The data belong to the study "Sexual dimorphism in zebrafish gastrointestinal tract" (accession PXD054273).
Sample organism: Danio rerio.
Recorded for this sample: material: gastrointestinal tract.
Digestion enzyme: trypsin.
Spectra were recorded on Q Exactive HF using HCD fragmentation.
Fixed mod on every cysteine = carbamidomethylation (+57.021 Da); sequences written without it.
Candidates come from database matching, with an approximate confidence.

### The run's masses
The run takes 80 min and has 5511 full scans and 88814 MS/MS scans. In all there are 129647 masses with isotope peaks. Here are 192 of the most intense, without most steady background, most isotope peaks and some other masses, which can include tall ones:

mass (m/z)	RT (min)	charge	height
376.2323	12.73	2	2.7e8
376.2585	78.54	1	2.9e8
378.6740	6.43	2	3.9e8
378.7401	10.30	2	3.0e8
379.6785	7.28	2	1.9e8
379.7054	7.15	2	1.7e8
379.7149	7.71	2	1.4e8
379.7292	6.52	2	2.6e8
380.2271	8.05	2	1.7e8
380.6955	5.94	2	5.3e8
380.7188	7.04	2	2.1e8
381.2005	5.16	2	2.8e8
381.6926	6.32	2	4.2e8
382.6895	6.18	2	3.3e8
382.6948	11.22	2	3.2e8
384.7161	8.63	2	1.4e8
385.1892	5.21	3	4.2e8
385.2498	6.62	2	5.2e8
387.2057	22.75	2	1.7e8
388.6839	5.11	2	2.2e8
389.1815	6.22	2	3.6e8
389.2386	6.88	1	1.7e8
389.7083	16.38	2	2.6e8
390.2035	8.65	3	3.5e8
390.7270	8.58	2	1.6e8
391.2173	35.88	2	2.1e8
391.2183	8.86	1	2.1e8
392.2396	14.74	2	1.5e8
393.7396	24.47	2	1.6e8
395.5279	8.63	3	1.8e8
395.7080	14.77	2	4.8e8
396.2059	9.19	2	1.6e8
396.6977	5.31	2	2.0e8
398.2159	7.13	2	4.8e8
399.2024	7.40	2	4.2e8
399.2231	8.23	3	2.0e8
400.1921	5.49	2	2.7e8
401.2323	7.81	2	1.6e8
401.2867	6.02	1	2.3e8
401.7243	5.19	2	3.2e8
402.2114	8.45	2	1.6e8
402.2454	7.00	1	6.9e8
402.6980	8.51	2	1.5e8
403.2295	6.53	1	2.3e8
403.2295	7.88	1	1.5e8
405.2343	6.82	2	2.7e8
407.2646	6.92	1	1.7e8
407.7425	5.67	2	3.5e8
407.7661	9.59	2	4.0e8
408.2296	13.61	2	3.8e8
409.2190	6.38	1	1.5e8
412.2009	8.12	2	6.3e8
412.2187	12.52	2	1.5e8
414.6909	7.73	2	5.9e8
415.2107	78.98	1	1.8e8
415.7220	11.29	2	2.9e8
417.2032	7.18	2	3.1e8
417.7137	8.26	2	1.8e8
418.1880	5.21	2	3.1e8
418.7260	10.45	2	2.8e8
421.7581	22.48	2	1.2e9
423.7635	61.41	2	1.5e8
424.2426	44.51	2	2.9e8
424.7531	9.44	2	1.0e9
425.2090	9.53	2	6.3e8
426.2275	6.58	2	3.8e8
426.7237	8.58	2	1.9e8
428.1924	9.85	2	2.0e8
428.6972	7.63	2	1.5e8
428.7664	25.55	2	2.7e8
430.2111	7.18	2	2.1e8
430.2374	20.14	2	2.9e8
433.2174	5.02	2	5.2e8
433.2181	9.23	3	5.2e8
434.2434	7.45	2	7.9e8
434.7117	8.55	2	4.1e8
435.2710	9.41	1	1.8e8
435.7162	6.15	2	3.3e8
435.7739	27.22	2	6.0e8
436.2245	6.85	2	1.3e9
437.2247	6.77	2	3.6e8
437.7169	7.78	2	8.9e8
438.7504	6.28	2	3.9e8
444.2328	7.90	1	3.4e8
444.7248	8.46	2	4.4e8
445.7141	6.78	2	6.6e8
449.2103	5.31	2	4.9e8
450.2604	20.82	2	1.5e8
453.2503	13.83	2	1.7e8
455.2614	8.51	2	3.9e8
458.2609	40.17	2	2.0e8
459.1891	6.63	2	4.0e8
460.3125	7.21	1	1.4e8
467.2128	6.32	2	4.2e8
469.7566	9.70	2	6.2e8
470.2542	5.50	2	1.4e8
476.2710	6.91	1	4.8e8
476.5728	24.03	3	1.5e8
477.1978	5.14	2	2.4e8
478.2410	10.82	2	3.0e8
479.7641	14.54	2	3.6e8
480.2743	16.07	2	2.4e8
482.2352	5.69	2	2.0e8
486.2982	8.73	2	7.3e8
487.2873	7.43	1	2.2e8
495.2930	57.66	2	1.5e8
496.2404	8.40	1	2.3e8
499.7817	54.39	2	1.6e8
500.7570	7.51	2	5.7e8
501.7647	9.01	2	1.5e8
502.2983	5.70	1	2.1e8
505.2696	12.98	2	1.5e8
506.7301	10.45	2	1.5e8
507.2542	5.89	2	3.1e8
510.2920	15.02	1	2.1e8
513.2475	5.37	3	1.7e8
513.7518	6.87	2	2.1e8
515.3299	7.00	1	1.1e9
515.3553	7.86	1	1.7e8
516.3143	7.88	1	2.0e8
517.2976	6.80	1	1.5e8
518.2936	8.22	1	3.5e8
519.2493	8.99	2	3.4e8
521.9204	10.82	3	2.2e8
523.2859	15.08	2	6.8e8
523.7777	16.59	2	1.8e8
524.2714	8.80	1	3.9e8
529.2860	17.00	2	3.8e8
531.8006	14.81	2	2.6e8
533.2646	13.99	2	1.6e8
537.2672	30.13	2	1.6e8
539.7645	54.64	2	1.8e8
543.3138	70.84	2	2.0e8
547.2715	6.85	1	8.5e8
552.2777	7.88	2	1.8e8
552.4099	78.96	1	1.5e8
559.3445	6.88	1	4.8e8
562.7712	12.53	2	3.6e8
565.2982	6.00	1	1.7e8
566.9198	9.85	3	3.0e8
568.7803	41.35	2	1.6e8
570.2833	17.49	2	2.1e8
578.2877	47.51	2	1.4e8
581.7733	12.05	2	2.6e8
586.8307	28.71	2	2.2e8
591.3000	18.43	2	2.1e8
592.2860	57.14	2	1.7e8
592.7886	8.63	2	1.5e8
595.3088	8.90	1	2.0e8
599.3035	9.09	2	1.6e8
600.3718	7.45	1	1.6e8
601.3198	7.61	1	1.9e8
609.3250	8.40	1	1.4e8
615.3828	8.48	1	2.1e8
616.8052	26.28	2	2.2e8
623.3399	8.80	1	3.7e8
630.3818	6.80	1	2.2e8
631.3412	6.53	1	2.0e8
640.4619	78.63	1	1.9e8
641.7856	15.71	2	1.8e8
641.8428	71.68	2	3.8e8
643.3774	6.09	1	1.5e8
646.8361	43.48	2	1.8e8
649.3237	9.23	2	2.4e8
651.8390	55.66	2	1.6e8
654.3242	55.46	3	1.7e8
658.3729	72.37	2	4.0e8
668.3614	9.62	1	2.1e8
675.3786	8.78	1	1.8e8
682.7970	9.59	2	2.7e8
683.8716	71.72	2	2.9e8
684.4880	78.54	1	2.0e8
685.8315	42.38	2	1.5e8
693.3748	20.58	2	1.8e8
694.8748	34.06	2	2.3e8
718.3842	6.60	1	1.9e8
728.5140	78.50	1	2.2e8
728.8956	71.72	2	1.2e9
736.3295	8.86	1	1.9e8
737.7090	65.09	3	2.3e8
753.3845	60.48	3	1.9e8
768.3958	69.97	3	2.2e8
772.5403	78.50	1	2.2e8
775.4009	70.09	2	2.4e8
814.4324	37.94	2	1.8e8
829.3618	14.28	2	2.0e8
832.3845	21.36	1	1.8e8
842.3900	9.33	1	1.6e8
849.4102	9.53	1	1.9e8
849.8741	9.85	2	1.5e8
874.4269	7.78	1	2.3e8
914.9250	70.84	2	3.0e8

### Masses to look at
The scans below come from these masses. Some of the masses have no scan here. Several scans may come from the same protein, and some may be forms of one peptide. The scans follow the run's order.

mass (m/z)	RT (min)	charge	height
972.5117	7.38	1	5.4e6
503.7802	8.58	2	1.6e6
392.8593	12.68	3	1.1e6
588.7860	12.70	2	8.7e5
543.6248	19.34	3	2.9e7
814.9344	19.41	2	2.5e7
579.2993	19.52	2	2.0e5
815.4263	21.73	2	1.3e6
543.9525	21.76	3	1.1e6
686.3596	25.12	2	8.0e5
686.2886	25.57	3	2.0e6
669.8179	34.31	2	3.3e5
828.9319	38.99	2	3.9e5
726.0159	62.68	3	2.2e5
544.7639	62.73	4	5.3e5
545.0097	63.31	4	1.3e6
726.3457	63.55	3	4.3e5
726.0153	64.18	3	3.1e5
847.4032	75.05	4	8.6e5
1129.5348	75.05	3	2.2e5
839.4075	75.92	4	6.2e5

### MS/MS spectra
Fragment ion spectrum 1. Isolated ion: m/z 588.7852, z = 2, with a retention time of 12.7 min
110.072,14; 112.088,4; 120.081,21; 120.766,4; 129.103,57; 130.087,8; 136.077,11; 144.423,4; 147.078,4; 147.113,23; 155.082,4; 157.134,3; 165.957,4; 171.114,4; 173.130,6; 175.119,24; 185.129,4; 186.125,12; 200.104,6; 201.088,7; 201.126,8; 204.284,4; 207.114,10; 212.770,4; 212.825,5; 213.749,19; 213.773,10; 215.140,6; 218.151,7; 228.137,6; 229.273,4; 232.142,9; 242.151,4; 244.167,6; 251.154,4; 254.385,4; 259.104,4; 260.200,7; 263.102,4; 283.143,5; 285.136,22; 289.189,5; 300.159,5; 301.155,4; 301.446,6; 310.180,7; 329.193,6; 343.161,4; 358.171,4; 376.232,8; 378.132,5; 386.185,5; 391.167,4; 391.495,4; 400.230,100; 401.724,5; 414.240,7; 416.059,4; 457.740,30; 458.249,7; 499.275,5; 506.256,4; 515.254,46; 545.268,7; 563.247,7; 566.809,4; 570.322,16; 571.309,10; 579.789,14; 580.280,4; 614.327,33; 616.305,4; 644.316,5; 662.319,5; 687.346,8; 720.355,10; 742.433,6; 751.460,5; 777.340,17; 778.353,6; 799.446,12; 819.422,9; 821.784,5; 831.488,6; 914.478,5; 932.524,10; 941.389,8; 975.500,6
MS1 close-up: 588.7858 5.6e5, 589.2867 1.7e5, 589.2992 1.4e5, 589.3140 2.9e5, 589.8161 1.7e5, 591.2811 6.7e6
Proposed sequence: FN[+0.9840]DGKVDPAGR
Est. probability: 98%
Peak labels: 400.230: y4, 515.254: y5, 614.327: y6, 457.740: y9^2, 175.119: y1, 120.081: imm(F), 777.340: b7, 579.789: precursor-H2O^2, 186.125: internal GK, 799.446: y8, 232.142: y2, 563.247: b5, 742.433: y7, 914.478: y9, 378.132: b3, 662.319: b6, 644.316: b6-H2O, 580.280: precursor-NH3^2, 112.088: imm(R-NH3), 263.102: b2, 506.256: y10-H2O^2

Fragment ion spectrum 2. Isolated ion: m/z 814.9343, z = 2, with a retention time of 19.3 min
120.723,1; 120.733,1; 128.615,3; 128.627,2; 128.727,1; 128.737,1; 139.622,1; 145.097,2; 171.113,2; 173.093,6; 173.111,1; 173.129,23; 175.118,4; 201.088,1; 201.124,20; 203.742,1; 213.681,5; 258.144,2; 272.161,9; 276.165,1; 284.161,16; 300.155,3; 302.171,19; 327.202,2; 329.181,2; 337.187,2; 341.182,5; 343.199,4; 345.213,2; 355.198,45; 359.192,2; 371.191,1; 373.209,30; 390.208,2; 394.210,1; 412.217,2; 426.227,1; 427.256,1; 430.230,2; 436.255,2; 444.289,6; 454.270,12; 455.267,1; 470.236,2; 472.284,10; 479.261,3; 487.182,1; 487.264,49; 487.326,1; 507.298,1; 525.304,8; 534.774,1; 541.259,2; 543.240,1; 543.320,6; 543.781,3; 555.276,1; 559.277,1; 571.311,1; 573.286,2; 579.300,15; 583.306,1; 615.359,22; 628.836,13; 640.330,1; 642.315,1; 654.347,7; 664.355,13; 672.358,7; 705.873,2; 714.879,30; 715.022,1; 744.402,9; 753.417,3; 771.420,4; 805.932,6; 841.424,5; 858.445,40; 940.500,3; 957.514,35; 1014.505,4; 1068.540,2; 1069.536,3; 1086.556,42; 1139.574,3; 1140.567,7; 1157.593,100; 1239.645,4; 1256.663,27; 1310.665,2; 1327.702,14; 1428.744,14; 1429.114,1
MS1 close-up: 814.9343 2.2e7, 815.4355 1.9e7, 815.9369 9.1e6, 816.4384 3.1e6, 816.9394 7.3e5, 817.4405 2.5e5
Proposed sequence: SITAVAEVNEKPNTR
Est. probability: 99%
Peak labels: 1157.593: y10, 487.264: y4, 355.198: b4-H2O, 1086.556: y9, 858.445: y7, 957.514: y8, 373.209: b4, 714.879: y13^2, 1256.663: y11, 173.129: a2, 615.359: y5, 201.124: b2, 302.171: b3, 284.161: b3-H2O, 579.300: y10^2, 1327.702: y12, 1428.744: y13, 664.355: y12^2, 628.836: y11^2, 454.270: b5-H2O, 472.284: b5, 744.402: y6, 272.161: internal TAV, 525.304: b6-H2O, 654.347: b7-H2O, 1140.567: y10-NH3, 672.358: b7, 543.320: b6, 805.932: precursor-H2O^2, 173.093: internal TA, 841.424: y7-NH3, 771.420: b8, 175.118: y1, 1014.505: b10, 343.199: internal TAVA, 543.781: y9^2, 479.261: y8^2, 1139.574: y10-H2O, 1069.536: y9-NH3, 753.417: b8-H2O, 300.155: internal VAE, 1068.540: y9-H2O, 171.113: internal AV, 345.213: a4, 258.144: internal EK, 145.097: internal TA-CO, 390.208: y3, 705.873: y13-H2O^2, 1310.665: y12-NH3, 470.236: y4-NH3, 201.088: internal AE, 276.165: y2, 371.191: internal AVAE, 534.774: y9-H2O^2

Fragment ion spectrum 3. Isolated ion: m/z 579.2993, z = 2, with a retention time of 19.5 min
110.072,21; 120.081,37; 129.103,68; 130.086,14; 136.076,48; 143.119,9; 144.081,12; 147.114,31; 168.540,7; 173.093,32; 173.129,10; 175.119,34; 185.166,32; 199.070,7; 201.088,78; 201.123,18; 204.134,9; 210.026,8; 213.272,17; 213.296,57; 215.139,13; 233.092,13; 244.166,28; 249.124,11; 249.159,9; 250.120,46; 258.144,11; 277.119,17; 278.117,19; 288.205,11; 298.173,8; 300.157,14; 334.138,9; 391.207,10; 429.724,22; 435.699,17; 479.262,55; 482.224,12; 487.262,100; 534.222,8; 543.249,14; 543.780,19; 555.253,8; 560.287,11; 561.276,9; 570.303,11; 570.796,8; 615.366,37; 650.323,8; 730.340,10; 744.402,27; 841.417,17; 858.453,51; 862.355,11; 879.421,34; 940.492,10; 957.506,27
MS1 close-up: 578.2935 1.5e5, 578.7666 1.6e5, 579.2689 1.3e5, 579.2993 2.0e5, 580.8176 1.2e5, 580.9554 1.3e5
Compared with scan 2, this peptide measures about 471.27 Da lighter. Recurring here: scan 2's y1, y4, y5, y6, y7, y8, y8^2 and y9^2. Shifted by that mass: that scan's b7 to 201.088 (b2 here), b8 to 300.157 (b3 here).
Proposed sequence: AEVNEKPNTR
Est. probability: 99%
Peak labels: 487.262: y4, 201.088: b2, 479.262: y8^2, 858.453: y7, 615.366: y5, 175.119: y1, 173.093: a2, 957.506: y8, 744.402: y6, 429.724: y7^2, 543.780: y9^2, 841.417: y7-NH3, 300.157: b3, 543.249: b5, 570.303: precursor-H2O^2, 258.144: internal EK, 940.492: y8-NH3, 570.796: precursor-NH3^2

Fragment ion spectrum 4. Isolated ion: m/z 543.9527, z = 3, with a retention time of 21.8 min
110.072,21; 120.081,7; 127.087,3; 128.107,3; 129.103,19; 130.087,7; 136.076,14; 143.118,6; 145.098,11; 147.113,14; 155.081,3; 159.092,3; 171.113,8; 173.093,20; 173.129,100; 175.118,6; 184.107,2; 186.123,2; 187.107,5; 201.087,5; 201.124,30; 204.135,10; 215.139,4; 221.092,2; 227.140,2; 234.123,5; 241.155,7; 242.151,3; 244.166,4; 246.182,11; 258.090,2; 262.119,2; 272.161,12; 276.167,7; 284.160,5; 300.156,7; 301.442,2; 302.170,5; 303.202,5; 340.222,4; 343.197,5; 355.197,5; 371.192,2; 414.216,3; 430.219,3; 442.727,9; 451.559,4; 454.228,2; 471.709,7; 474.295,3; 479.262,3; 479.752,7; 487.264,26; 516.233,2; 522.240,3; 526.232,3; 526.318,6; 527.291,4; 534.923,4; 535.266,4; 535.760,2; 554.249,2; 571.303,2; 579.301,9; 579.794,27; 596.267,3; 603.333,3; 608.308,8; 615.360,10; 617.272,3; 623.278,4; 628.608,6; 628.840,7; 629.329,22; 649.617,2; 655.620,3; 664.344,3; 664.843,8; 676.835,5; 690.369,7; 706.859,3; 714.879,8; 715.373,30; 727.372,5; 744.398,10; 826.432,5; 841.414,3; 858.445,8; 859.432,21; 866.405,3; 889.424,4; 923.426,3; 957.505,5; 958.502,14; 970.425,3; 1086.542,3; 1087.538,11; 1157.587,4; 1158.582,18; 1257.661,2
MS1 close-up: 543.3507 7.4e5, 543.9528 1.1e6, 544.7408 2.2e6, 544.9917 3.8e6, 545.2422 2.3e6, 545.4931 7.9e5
Against scan 2, this peptide measures about 0.98 Da heavier. Shared peaks include scan 2's b2, b3, y1, y2, y4, y5 and y6. Moved by the same mass, divided by the ion's charge: scan 2's y7 to 859.432, y8 to 958.502, y8^2 to 479.752, y9 to 1087.538, y10 to 1158.582.
Proposed sequence: SITAVAEVN[+0.9840]EKPNTR
Est. probability: 99%
Peak labels: 173.129: a2, 715.373: y13^2, 201.124: b2, 579.794: y10^2, 487.264: y4, 629.329: y11^2, 859.432: y7, 173.093: internal TA, 1158.582: y10, 958.502: y8, 272.161: internal TAV, 145.098: internal TA-CO, 1087.538: y9, 615.360: y5, 744.398: y6, 171.113: internal AV, 664.843: y12^2, 479.752: y8^2, 276.167: y2, 300.156: internal VAE, 143.118: internal AV-CO, 175.118: y1, 302.170: b3, 355.197: b4-H2O, 284.160: b3-H2O, 201.087: internal AE, 727.372: y6-NH3, 343.197: internal TAVA, 535.266: y9-H2O^2, 215.139: internal IT, 841.414: y7-H2O, 155.081: internal TA-H2O, 242.151: internal AVA, 430.219: y7^2, 706.859: y13-NH3^2, 371.192: internal AVAE, 1257.661: y11, 535.760: y9-NH3^2

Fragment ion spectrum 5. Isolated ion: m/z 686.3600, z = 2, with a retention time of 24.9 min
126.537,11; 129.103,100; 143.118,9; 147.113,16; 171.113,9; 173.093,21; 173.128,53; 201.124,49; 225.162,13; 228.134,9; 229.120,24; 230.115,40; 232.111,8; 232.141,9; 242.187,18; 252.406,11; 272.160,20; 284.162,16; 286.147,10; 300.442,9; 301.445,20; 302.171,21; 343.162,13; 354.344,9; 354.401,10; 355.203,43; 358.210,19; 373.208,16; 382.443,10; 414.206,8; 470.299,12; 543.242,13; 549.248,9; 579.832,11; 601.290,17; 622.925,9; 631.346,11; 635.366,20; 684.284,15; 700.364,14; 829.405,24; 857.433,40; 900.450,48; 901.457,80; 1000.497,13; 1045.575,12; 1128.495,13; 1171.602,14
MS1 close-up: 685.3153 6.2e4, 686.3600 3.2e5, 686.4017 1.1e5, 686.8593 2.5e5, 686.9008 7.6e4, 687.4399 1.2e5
Relative to scan 2, this peptide measures about 257.15 Da lighter. Shared peaks include that scan's b2, b3 and b4. Shifted by that mass: scan 2's y4 to 230.115 (y2 here), y5 to 358.210 (y3 here), y7 to 601.290 (y5 here), y8 to 700.364 (y6 here), y9 to 829.405 (y7 here).
Proposed sequence: SITAVAEVNEKPN
Est. probability: 99%
Peak labels: 173.128: a2, 201.124: b2, 900.450: y8, 355.203: b4-H2O, 230.115: y2, 829.405: y7, 302.171: b3, 272.160: internal TAV, 358.210: y3, 601.290: y5, 284.162: b3-H2O, 373.208: b4, 1171.602: y11, 700.364: y6, 343.162: internal EVN

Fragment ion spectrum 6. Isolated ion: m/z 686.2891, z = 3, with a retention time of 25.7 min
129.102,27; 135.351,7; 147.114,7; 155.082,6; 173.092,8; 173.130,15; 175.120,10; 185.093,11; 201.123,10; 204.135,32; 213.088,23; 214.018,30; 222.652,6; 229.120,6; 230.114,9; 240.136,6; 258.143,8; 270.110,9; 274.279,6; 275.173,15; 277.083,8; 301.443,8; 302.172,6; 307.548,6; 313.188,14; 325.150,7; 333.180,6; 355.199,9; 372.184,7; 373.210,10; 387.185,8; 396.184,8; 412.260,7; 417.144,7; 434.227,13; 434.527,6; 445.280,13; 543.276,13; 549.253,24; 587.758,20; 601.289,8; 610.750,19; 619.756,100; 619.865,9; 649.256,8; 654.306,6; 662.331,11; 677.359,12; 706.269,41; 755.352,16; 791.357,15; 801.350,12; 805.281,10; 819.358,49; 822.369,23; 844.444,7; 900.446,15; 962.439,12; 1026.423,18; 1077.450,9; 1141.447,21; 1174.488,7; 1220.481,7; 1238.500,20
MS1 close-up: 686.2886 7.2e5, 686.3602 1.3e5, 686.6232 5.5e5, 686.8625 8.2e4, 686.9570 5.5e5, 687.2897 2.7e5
Proposed sequence: M[+15.9949]EKDEGIPDGM[+15.9949]CIDTEGK
Est. probability: 99%
Peak labels: 619.756: y11^2, 819.358: b7, 706.269: b6, 204.135: y2, 129.102: y1-H2O, 549.253: y5, 213.088: b2-CH4SO, 822.369: y7, 1141.447: y10, 1238.500: y11, 587.758: y11-CH4SO^2, 610.750: y11-H2O^2, 1026.423: y9, 791.357: a7, 434.227: y4, 801.350: b7-H2O, 662.331: y6, 201.123: internal ID-CO, 1077.450: y10-CH4SO, 270.110: internal PDG, 649.256: b5, 277.083: b2, 147.114: y1, 1220.481: y11-H2O, 417.144: internal PDGM[+15.9949], 229.120: internal ID, 333.180: y3

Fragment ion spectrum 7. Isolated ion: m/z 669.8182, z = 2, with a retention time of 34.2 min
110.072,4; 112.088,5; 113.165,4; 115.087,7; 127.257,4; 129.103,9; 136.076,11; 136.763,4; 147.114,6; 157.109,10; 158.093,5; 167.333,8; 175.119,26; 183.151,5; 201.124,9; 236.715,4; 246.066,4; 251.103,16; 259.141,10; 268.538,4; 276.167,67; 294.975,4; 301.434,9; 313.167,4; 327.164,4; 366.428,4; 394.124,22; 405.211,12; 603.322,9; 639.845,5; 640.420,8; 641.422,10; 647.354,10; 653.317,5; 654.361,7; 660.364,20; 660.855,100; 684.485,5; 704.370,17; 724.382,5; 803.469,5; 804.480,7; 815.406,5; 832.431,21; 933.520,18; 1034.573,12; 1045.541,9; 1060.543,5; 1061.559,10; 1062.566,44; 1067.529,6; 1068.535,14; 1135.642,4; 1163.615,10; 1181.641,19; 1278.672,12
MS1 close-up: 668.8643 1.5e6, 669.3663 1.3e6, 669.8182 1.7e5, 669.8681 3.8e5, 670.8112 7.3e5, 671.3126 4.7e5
Proposed sequence: DYDIQTGGLSNR
Est. probability: 99%
Peak labels: 175.119: y1, 394.124: b3, 832.431: y8, 704.370: y7, 251.103: a2, 136.076: imm(Y), 157.109: y1-H2O, 603.322: y6, 815.406: y8-NH3, 1060.543: y10, 112.088: imm(R-NH3), 158.093: y1-NH3

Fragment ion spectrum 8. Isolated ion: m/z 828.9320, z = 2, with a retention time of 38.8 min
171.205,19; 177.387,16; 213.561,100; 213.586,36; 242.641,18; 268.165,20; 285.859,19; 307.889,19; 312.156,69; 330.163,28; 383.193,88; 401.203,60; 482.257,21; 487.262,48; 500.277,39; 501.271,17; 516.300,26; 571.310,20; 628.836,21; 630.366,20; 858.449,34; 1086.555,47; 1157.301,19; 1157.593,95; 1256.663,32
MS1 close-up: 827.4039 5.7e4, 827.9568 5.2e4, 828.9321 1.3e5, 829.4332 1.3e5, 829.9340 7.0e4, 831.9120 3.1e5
Proposed sequence: [+27.9949]-SITAVAEVNEKPNTR
Est. probability: 40%
Peak labels: 1157.593: y10, 383.193: b4-H2O, 312.156: b3-H2O, 401.203: b4, 487.262: y4, 1086.555: y9, 500.277: b5, 858.449: y7, 1256.663: y11, 330.163: b3, 628.836: y11^2, 482.257: b5-H2O, 571.310: b6

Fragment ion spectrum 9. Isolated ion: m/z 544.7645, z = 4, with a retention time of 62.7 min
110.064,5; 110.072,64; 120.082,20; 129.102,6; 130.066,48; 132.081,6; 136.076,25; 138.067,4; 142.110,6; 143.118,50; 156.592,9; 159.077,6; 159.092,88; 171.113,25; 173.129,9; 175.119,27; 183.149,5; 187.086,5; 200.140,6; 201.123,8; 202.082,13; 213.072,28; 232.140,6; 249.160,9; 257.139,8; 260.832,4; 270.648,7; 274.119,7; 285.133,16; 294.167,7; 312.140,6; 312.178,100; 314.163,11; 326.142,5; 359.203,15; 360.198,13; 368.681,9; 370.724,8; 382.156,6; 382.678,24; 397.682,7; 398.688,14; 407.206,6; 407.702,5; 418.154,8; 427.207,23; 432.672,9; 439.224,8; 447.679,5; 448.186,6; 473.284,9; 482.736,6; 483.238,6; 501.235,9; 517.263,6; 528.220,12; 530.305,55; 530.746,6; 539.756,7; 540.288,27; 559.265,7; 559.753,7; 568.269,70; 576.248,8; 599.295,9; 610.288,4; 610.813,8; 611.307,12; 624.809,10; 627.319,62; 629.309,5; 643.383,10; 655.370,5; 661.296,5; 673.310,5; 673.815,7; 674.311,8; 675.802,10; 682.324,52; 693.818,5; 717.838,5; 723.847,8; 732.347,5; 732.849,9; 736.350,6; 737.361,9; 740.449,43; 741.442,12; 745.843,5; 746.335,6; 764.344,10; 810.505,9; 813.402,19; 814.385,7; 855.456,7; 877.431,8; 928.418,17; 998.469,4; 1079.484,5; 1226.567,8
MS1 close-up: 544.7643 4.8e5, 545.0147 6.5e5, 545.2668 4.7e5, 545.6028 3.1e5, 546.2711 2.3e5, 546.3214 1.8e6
Proposed sequence: HFDQVHLSNGLDWSLDHR
Est. probability: 99%
Peak labels: 312.178: y2, 159.092: imm(W), 568.269: b10^2, 110.072: imm(H), 627.319: y5, 682.324: b12^2, 143.118: internal GL-CO, 175.119: y1, 540.288: y4, 171.113: internal GL, 382.678: b6^2, 427.207: y3, 120.082: imm(F), 813.402: y6, 928.418: y7, 285.133: b2, 398.688: y6-NH3^2, 202.082: internal SN, 528.220: b4, 314.163: y5^2, 764.344: b6, 624.809: b11^2, 173.129: internal LS-CO, 156.592: y2^2, 257.139: a2, 201.123: internal LS, 439.224: b7^2, 674.311: b12-NH3^2 iso1, 877.431: b7, 559.753: b10-NH3^2, 270.648: y4^2, 539.756: b9^2, 274.119: internal WS, 673.815: b12-NH3^2, 294.167: y2-H2O, 559.265: b10-H2O^2, 483.238: b8^2 iso1, 382.156: b3-H2O, 482.736: b8^2, 736.350: a6, 407.206: y6^2, 530.746: b9-H2O^2, 746.335: b6-H2O, 673.310: b12-H2O^2, 610.288: y5-NH3

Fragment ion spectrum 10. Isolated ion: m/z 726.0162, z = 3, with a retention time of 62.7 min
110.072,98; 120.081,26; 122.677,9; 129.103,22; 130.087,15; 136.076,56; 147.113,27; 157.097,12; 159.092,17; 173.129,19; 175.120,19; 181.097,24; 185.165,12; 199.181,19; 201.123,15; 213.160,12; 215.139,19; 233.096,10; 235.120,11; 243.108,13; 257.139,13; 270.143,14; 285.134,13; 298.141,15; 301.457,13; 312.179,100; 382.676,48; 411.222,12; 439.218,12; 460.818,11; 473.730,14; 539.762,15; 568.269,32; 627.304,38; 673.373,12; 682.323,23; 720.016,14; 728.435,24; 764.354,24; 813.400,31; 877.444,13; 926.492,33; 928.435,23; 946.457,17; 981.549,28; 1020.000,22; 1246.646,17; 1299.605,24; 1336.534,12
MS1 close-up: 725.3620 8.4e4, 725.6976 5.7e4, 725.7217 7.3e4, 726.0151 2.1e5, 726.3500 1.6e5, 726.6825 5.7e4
The same neutral mass as scan 9, in a different charge state and at about the same time. The peaks in common include that scan's b7^2, b9^2, b10^2, b12^2, y1, y2, y6 and y7.
Proposed sequence: HFDQVHLSNGLDWSLDHR
Est. probability: 99%
Peak labels: 312.179: y2, 110.072: imm(H), 382.676: b6^2, 568.269: b10^2, 813.400: y6, 120.081: imm(F), 764.354: b6, 1299.605: y11, 928.435: y7, 682.323: b12^2, 1020.000: y17^2, 173.129: internal LS-CO, 175.120: y1, 946.457: y16^2, 159.092: imm(W), 201.123: internal LS, 539.762: b9^2, 473.730: b8-H2O^2, 720.016: precursor-H2O^3, 257.139: a2, 285.134: b2, 877.444: b7, 439.218: b7^2

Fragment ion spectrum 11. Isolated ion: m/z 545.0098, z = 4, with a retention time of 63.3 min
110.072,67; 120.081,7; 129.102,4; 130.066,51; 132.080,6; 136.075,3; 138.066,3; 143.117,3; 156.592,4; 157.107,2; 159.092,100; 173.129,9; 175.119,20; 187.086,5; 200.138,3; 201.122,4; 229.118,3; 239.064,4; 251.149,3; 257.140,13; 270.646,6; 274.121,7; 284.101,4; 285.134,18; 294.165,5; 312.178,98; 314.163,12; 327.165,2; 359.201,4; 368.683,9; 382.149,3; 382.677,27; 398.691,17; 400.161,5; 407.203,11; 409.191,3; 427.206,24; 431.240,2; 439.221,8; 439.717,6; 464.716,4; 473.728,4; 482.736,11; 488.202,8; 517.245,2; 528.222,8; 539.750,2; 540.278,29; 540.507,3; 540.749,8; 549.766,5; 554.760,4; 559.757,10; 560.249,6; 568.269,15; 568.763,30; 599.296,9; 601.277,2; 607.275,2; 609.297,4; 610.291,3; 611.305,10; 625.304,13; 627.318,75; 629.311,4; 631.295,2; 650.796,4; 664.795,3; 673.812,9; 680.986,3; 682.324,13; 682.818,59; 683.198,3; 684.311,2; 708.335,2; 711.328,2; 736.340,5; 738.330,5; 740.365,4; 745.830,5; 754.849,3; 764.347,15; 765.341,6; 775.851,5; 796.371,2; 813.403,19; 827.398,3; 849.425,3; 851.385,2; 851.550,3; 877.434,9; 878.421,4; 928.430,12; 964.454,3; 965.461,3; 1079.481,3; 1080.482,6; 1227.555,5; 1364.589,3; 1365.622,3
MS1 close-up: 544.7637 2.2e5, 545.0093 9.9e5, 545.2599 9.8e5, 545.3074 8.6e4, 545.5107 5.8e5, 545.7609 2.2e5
Relative to scan 9, the neutral mass is about 0.98 Da heavier. The peaks in common include scan 9's y2^2, y3, y4^2, y5, y5^2, y6, y6^2 and y7. Moved by the same mass, divided by the ion's charge: scan 9's b10^2 to 568.763, b11^2 to 625.304, b12^2 to 682.818.
Proposed sequence: HFDQVHLSN[+0.9840]GLDWSLDHR
Est. probability: 98%
Peak labels: 159.092: imm(W), 312.178: y2, 627.318: y5, 110.072: imm(H), 682.818: b12^2, 568.763: b10^2, 382.677: b6^2, 427.206: y3, 175.119: y1, 813.403: y6, 285.134: b2, 398.691: y6-NH3^2, 764.347: b6, 257.140: a2, 625.304: b11^2, 314.163: y5^2, 928.430: y7, 482.736: b8^2, 407.203: y6^2, 559.757: b10-H2O^2, 877.434: b7, 173.129: internal LS-CO, 673.812: b12-H2O^2, 439.221: b7^2, 540.749: precursor-NH3^4, 528.222: b4, 274.121: internal WS, 120.081: imm(F), 270.646: y4^2, 560.249: b10-NH3^2, 294.165: y2-H2O, 400.161: b3, 775.851: b13^2, 549.766: y9^2, 464.716: y7^2, 201.122: internal LS, 650.796: y11^2, 156.592: y2^2, 473.728: b8-H2O^2, 382.149: b3-H2O, 965.461: b8 iso1, 610.291: y5-NH3, 251.149: internal HL, 1079.481: b9, 540.507: precursor-H2O^4, 964.454: b8, 229.118: internal LD, 409.191: y3-H2O, 607.275: y10^2, 796.371: y6-NH3, 157.107: y1-H2O

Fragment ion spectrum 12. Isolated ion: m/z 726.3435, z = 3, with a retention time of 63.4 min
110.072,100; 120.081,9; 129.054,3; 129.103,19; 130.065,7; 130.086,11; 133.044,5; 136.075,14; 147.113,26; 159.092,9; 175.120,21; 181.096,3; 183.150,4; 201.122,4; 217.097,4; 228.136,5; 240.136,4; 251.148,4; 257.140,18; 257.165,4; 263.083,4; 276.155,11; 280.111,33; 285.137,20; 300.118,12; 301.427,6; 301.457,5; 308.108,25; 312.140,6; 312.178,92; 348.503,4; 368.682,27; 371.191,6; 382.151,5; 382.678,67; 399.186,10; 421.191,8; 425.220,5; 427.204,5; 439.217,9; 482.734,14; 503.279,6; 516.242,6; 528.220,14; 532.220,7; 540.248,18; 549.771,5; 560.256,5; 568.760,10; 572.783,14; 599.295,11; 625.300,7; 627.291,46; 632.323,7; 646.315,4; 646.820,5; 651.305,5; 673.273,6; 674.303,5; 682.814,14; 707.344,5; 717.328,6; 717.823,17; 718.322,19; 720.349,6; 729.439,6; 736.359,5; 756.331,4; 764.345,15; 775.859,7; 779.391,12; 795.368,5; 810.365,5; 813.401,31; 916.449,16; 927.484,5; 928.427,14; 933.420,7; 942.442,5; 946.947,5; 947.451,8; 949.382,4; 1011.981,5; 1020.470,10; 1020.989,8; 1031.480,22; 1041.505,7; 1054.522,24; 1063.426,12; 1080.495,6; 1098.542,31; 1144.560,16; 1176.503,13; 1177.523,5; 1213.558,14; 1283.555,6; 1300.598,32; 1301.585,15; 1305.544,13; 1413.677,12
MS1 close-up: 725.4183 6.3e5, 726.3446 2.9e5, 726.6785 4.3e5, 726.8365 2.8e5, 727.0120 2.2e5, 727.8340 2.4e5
Same neutral mass as scan 11, in a different charge state and at about the same time. The peaks in common include that scan's b12^2, b13^2, y1, y2, y3, y6, y7 and y9^2.
Proposed sequence: HFDQVHLSN[+0.9840]GLDWSLDHR
Est. probability: 99%
Peak labels: 110.072: imm(H), 312.178: y2, 382.678: b6^2, 627.291: b5, 1300.598: y11, 813.401: y6, 1098.542: y9, 175.120: y1, 285.137: b2, 257.140: a2, 540.248: b9^2, 764.345: b6, 1213.558: y10, 528.220: b4, 482.734: b8^2, 682.814: b12^2, 928.427: y7, 1413.677: y12, 599.295: a5, 1020.470: y17^2, 568.760: b10^2, 120.081: imm(F), 439.217: b7^2, 159.092: imm(W), 947.451: b8-NH3, 1041.505: y8, 933.420: b16^2, 775.859: b13^2, 625.300: b11^2, 720.349: precursor-H2O^3, 1283.555: y11-NH3, 1011.981: y17-NH3^2, 674.303: b12-NH3^2, 560.256: b10-NH3^2, 549.771: y9^2, 427.204: y3, 946.947: y16^2, 707.344: y12^2, 382.151: b3-H2O, 810.365: b14-H2O^2, 228.136: internal QV, 251.148: internal HL, 201.122: internal LS

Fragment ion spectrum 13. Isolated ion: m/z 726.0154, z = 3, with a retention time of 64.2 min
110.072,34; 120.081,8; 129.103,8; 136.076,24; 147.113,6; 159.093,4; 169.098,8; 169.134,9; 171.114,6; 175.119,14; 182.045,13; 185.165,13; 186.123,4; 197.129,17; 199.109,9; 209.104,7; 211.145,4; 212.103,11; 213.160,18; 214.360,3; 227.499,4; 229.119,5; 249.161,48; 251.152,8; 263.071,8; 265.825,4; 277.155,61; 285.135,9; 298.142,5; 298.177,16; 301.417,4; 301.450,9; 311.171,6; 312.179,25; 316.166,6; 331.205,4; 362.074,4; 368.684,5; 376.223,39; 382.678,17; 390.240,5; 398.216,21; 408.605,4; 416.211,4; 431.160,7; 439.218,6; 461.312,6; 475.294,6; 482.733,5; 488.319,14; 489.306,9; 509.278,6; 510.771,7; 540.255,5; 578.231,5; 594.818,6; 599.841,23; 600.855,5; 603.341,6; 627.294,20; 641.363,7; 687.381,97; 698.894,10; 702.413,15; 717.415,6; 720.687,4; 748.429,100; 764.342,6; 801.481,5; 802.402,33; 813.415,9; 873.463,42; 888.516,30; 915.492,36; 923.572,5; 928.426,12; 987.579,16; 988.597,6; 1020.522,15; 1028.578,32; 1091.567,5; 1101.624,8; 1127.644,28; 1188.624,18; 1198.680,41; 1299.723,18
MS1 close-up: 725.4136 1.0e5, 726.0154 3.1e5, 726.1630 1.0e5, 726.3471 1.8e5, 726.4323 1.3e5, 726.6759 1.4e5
The same precursor as scan 10, but 2 min later. Recurring here: that scan's b2, b6, b6^2, b7^2, y1, y2, y6 and y7.
Proposed sequence: HFDQVHLSNGLDWSLDHR
Est. probability: 90%
Peak labels: 110.072: imm(H), 312.179: y2, 627.294: b5, 382.678: b6^2, 175.119: y1, 928.426: y7, 813.415: y6, 285.135: b2, 120.081: imm(F), 439.218: b7^2, 764.342: b6, 482.733: b8^2, 159.093: imm(W)

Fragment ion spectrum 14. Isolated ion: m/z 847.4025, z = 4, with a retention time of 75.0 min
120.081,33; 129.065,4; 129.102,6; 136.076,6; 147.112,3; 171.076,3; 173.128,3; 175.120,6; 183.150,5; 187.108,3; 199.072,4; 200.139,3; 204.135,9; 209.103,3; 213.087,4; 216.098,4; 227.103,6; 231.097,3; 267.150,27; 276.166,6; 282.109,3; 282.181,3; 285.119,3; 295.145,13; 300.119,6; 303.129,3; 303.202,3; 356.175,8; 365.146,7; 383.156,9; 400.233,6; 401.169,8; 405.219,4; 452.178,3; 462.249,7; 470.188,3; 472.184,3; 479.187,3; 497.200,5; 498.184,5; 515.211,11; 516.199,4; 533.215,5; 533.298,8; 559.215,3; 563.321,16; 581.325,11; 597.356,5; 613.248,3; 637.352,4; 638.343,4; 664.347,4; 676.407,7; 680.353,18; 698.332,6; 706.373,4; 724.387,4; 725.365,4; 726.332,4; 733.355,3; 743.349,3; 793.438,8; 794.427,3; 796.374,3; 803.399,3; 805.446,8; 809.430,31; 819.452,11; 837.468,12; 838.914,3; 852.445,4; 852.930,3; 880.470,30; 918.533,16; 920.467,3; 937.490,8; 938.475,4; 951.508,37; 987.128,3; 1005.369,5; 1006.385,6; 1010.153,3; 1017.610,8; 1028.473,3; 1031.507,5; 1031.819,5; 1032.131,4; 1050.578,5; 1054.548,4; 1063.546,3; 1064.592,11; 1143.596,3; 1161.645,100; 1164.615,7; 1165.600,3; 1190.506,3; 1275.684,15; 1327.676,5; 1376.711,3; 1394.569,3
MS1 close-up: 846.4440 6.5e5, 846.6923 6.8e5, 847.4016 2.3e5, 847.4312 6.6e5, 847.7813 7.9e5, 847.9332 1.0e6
Proposed sequence: FFAGTM[+15.9949]SM[+15.9949]DMKPDVVDAALYNLQPDHSVVR
Est. probability: 35%
Not ruled out: FFAGTM[+15.9949]SMDM[+15.9949]KPDVVDAALYNLQPDHSVVR, probability 30%; FFAGTMSM[+15.9949]DM[+15.9949]KPDVVDAALYNLQPDHSVVR, probability 25%
Peak labels (first sequence): 120.081: imm(F), 809.430: y7, 267.150: a2, 295.145: b2, 937.490: y8, 1164.615: y10, 136.076: imm(Y), 175.120: y1, 1327.676: y11, 1031.507: y28^3, 597.356: y5, 1050.578: y9, 1054.548: y19^2, 664.347: y11^2, 405.219: y7^2, 920.467: y8-NH3
Looks chimeric with: ETSTNPIASIFAWTR, 2+, precursor 847.43. Ions: 231.097: b2, 276.166: y2, 462.249: y3, 680.353: y5, 793.438: y6, 880.470: y7, 951.508: y8, 1064.592: y9, 1161.645: y10, 1275.684: y11

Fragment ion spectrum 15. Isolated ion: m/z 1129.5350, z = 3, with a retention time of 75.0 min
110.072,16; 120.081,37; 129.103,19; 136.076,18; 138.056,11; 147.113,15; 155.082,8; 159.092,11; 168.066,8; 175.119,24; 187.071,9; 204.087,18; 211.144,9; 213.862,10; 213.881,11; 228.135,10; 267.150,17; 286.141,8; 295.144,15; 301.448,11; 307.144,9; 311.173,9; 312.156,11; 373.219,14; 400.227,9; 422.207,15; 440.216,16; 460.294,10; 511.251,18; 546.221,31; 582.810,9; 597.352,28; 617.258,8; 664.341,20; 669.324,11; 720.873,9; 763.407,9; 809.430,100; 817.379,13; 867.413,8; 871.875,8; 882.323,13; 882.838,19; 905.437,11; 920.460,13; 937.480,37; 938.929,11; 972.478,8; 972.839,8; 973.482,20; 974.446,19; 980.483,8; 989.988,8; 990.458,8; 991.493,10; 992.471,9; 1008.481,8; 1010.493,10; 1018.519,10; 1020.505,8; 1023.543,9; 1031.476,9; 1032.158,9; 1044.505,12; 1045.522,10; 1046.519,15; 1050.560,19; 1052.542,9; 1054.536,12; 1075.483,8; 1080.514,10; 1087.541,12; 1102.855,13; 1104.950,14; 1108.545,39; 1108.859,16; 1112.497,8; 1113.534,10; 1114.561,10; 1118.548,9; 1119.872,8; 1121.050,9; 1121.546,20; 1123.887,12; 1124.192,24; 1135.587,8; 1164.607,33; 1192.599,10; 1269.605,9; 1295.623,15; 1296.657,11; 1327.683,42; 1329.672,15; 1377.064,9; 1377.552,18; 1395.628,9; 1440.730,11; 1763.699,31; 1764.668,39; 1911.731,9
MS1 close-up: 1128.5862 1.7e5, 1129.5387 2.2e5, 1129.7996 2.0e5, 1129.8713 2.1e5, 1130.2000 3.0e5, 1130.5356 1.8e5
Proposed sequence: FFAGTM[+15.9949]SM[+15.9949]DMKPDVVDAALYNLQPDHSVVR
Est. probability: 35%
Not ruled out: FFAGTM[+15.9949]SMDM[+15.9949]KPDVVDAALYNLQPDHSVVR, probability 30%; FFAGTMSM[+15.9949]DM[+15.9949]KPDVVDAALYNLQPDHSVVR, probability 20%
Peak labels (first sequence): 809.430: y7, 1327.683: y11, 937.480: y8, 120.081: imm(F), 1164.607: y10, 597.352: y5, 175.119: y1, 664.341: y11^2, 1050.560: y9, 136.076: imm(Y), 267.150: a2, 110.072: imm(H), 295.144: b2, 920.460: y8-NH3, 1054.536: y19^2, 312.156: internal PDV, 460.294: y4, 1045.522: y19-H2O^2, 1080.514: y29^3, 1395.628: b25^2, 720.873: y12^2, 582.810: y10^2, 286.141: internal VDA

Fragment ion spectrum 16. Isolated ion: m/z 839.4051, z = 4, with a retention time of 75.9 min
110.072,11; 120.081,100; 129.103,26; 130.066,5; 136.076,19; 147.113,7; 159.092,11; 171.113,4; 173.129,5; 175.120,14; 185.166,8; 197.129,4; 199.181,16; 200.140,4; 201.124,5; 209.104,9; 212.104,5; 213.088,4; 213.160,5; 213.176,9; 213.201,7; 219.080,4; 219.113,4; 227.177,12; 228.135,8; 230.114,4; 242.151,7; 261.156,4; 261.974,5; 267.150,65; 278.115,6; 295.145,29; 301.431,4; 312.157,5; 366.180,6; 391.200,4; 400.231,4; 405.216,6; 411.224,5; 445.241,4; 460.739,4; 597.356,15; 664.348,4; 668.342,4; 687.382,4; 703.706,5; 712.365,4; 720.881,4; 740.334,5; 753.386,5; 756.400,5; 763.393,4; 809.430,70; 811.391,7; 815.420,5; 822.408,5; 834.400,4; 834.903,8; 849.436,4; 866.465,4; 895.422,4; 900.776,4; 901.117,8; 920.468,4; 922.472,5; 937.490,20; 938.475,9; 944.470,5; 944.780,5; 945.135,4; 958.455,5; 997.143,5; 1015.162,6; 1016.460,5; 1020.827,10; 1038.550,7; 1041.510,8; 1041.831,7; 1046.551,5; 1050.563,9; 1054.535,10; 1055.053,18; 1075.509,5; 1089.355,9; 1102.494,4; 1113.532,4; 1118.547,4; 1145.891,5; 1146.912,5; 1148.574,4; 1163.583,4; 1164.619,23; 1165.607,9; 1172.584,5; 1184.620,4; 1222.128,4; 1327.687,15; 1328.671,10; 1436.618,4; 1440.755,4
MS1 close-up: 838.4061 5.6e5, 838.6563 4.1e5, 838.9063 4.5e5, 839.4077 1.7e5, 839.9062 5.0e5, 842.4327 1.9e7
Proposed sequence: FFAGTMSMDMKPDVVDAALYNLQPDHSVVR
Est. probability: 99%
Peak labels: 120.081: imm(F), 809.430: y7, 267.150: a2, 295.145: b2, 1164.619: y10, 937.490: y8, 136.076: imm(Y), 597.356: y5, 1327.687: y11, 175.120: y1, 110.072: imm(H), 1054.535: y19^2, 1020.827: y28^3, 1050.563: y9, 834.903: precursor-H2O^4, 901.117: y24^3 iso1, 228.135: internal NL, 242.151: internal LQ, 405.216: y7^2, 366.180: b3, 278.115: internal YN, 756.400: y13^2, 997.143: y27^3, 944.470: y25^3, 411.224: internal PDVV, 312.157: internal PDV, 212.104: internal AGT-H2O, 391.200: internal LYN, 1440.755: y12, 664.348: y11^2, 900.776: y24^3, 712.365: y6, 849.436: y15^2, 460.739: y8-NH3^2, 720.881: y12^2, 920.468: y8-NH3, 219.080: internal MS, 200.140: internal NL-CO, 219.113: internal FA, 213.088: internal PD, 230.114: internal AGT

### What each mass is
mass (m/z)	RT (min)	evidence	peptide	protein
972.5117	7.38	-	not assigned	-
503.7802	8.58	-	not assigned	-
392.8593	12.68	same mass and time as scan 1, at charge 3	FN[+0.9840]DGKVDPAGR	rgn
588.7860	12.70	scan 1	FN[+0.9840]DGKVDPAGR	rgn
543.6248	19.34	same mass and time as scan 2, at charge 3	SITAVAEVNEKPNTR	rgn
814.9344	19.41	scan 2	SITAVAEVNEKPNTR	rgn
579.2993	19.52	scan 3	AEVNEKPNTR	rgn
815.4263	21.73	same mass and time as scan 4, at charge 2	SITAVAEVN[+0.9840]EKPNTR	rgn
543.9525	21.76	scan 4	SITAVAEVN[+0.9840]EKPNTR	rgn
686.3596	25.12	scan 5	SITAVAEVNEKPN	rgn
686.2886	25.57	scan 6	M[+15.9949]EKDEGIPDGM[+15.9949]CIDTEGK	rgn
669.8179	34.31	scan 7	DYDIQTGGLSNR	rgn
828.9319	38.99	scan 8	[+27.9949]-SITAVAEVNEKPNTR (only a guess)	rgn, if the peptide is right
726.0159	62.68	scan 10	HFDQVHLSNGLDWSLDHR	rgn
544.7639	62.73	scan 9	HFDQVHLSNGLDWSLDHR	rgn
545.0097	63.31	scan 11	HFDQVHLSN[+0.9840]GLDWSLDHR	rgn
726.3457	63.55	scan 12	HFDQVHLSN[+0.9840]GLDWSLDHR	rgn
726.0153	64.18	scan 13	HFDQVHLSNGLDWSLDHR	rgn
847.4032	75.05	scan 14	FFAGTM[+15.9949]SM[+15.9949]DMKPDVVDAALYNLQPDHSVVR (site uncertain)	rgn
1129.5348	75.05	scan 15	FFAGTM[+15.9949]SM[+15.9949]DMKPDVVDAALYNLQPDHSVVR (site uncertain)	rgn
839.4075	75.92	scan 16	FFAGTMSMDMKPDVVDAALYNLQPDHSVVR	rgn

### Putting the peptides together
- Scans 1, 2, 3, 4, 5, 6, 7, 9, 10, 11, 12, 13, 14, 15 and 16: 8 peptides of Regucalcin (rgn, Q6TLF6). These scans cover residues 86-159, 175-186 and 192-209 of its 295 residues. Scan 8 may belong here too.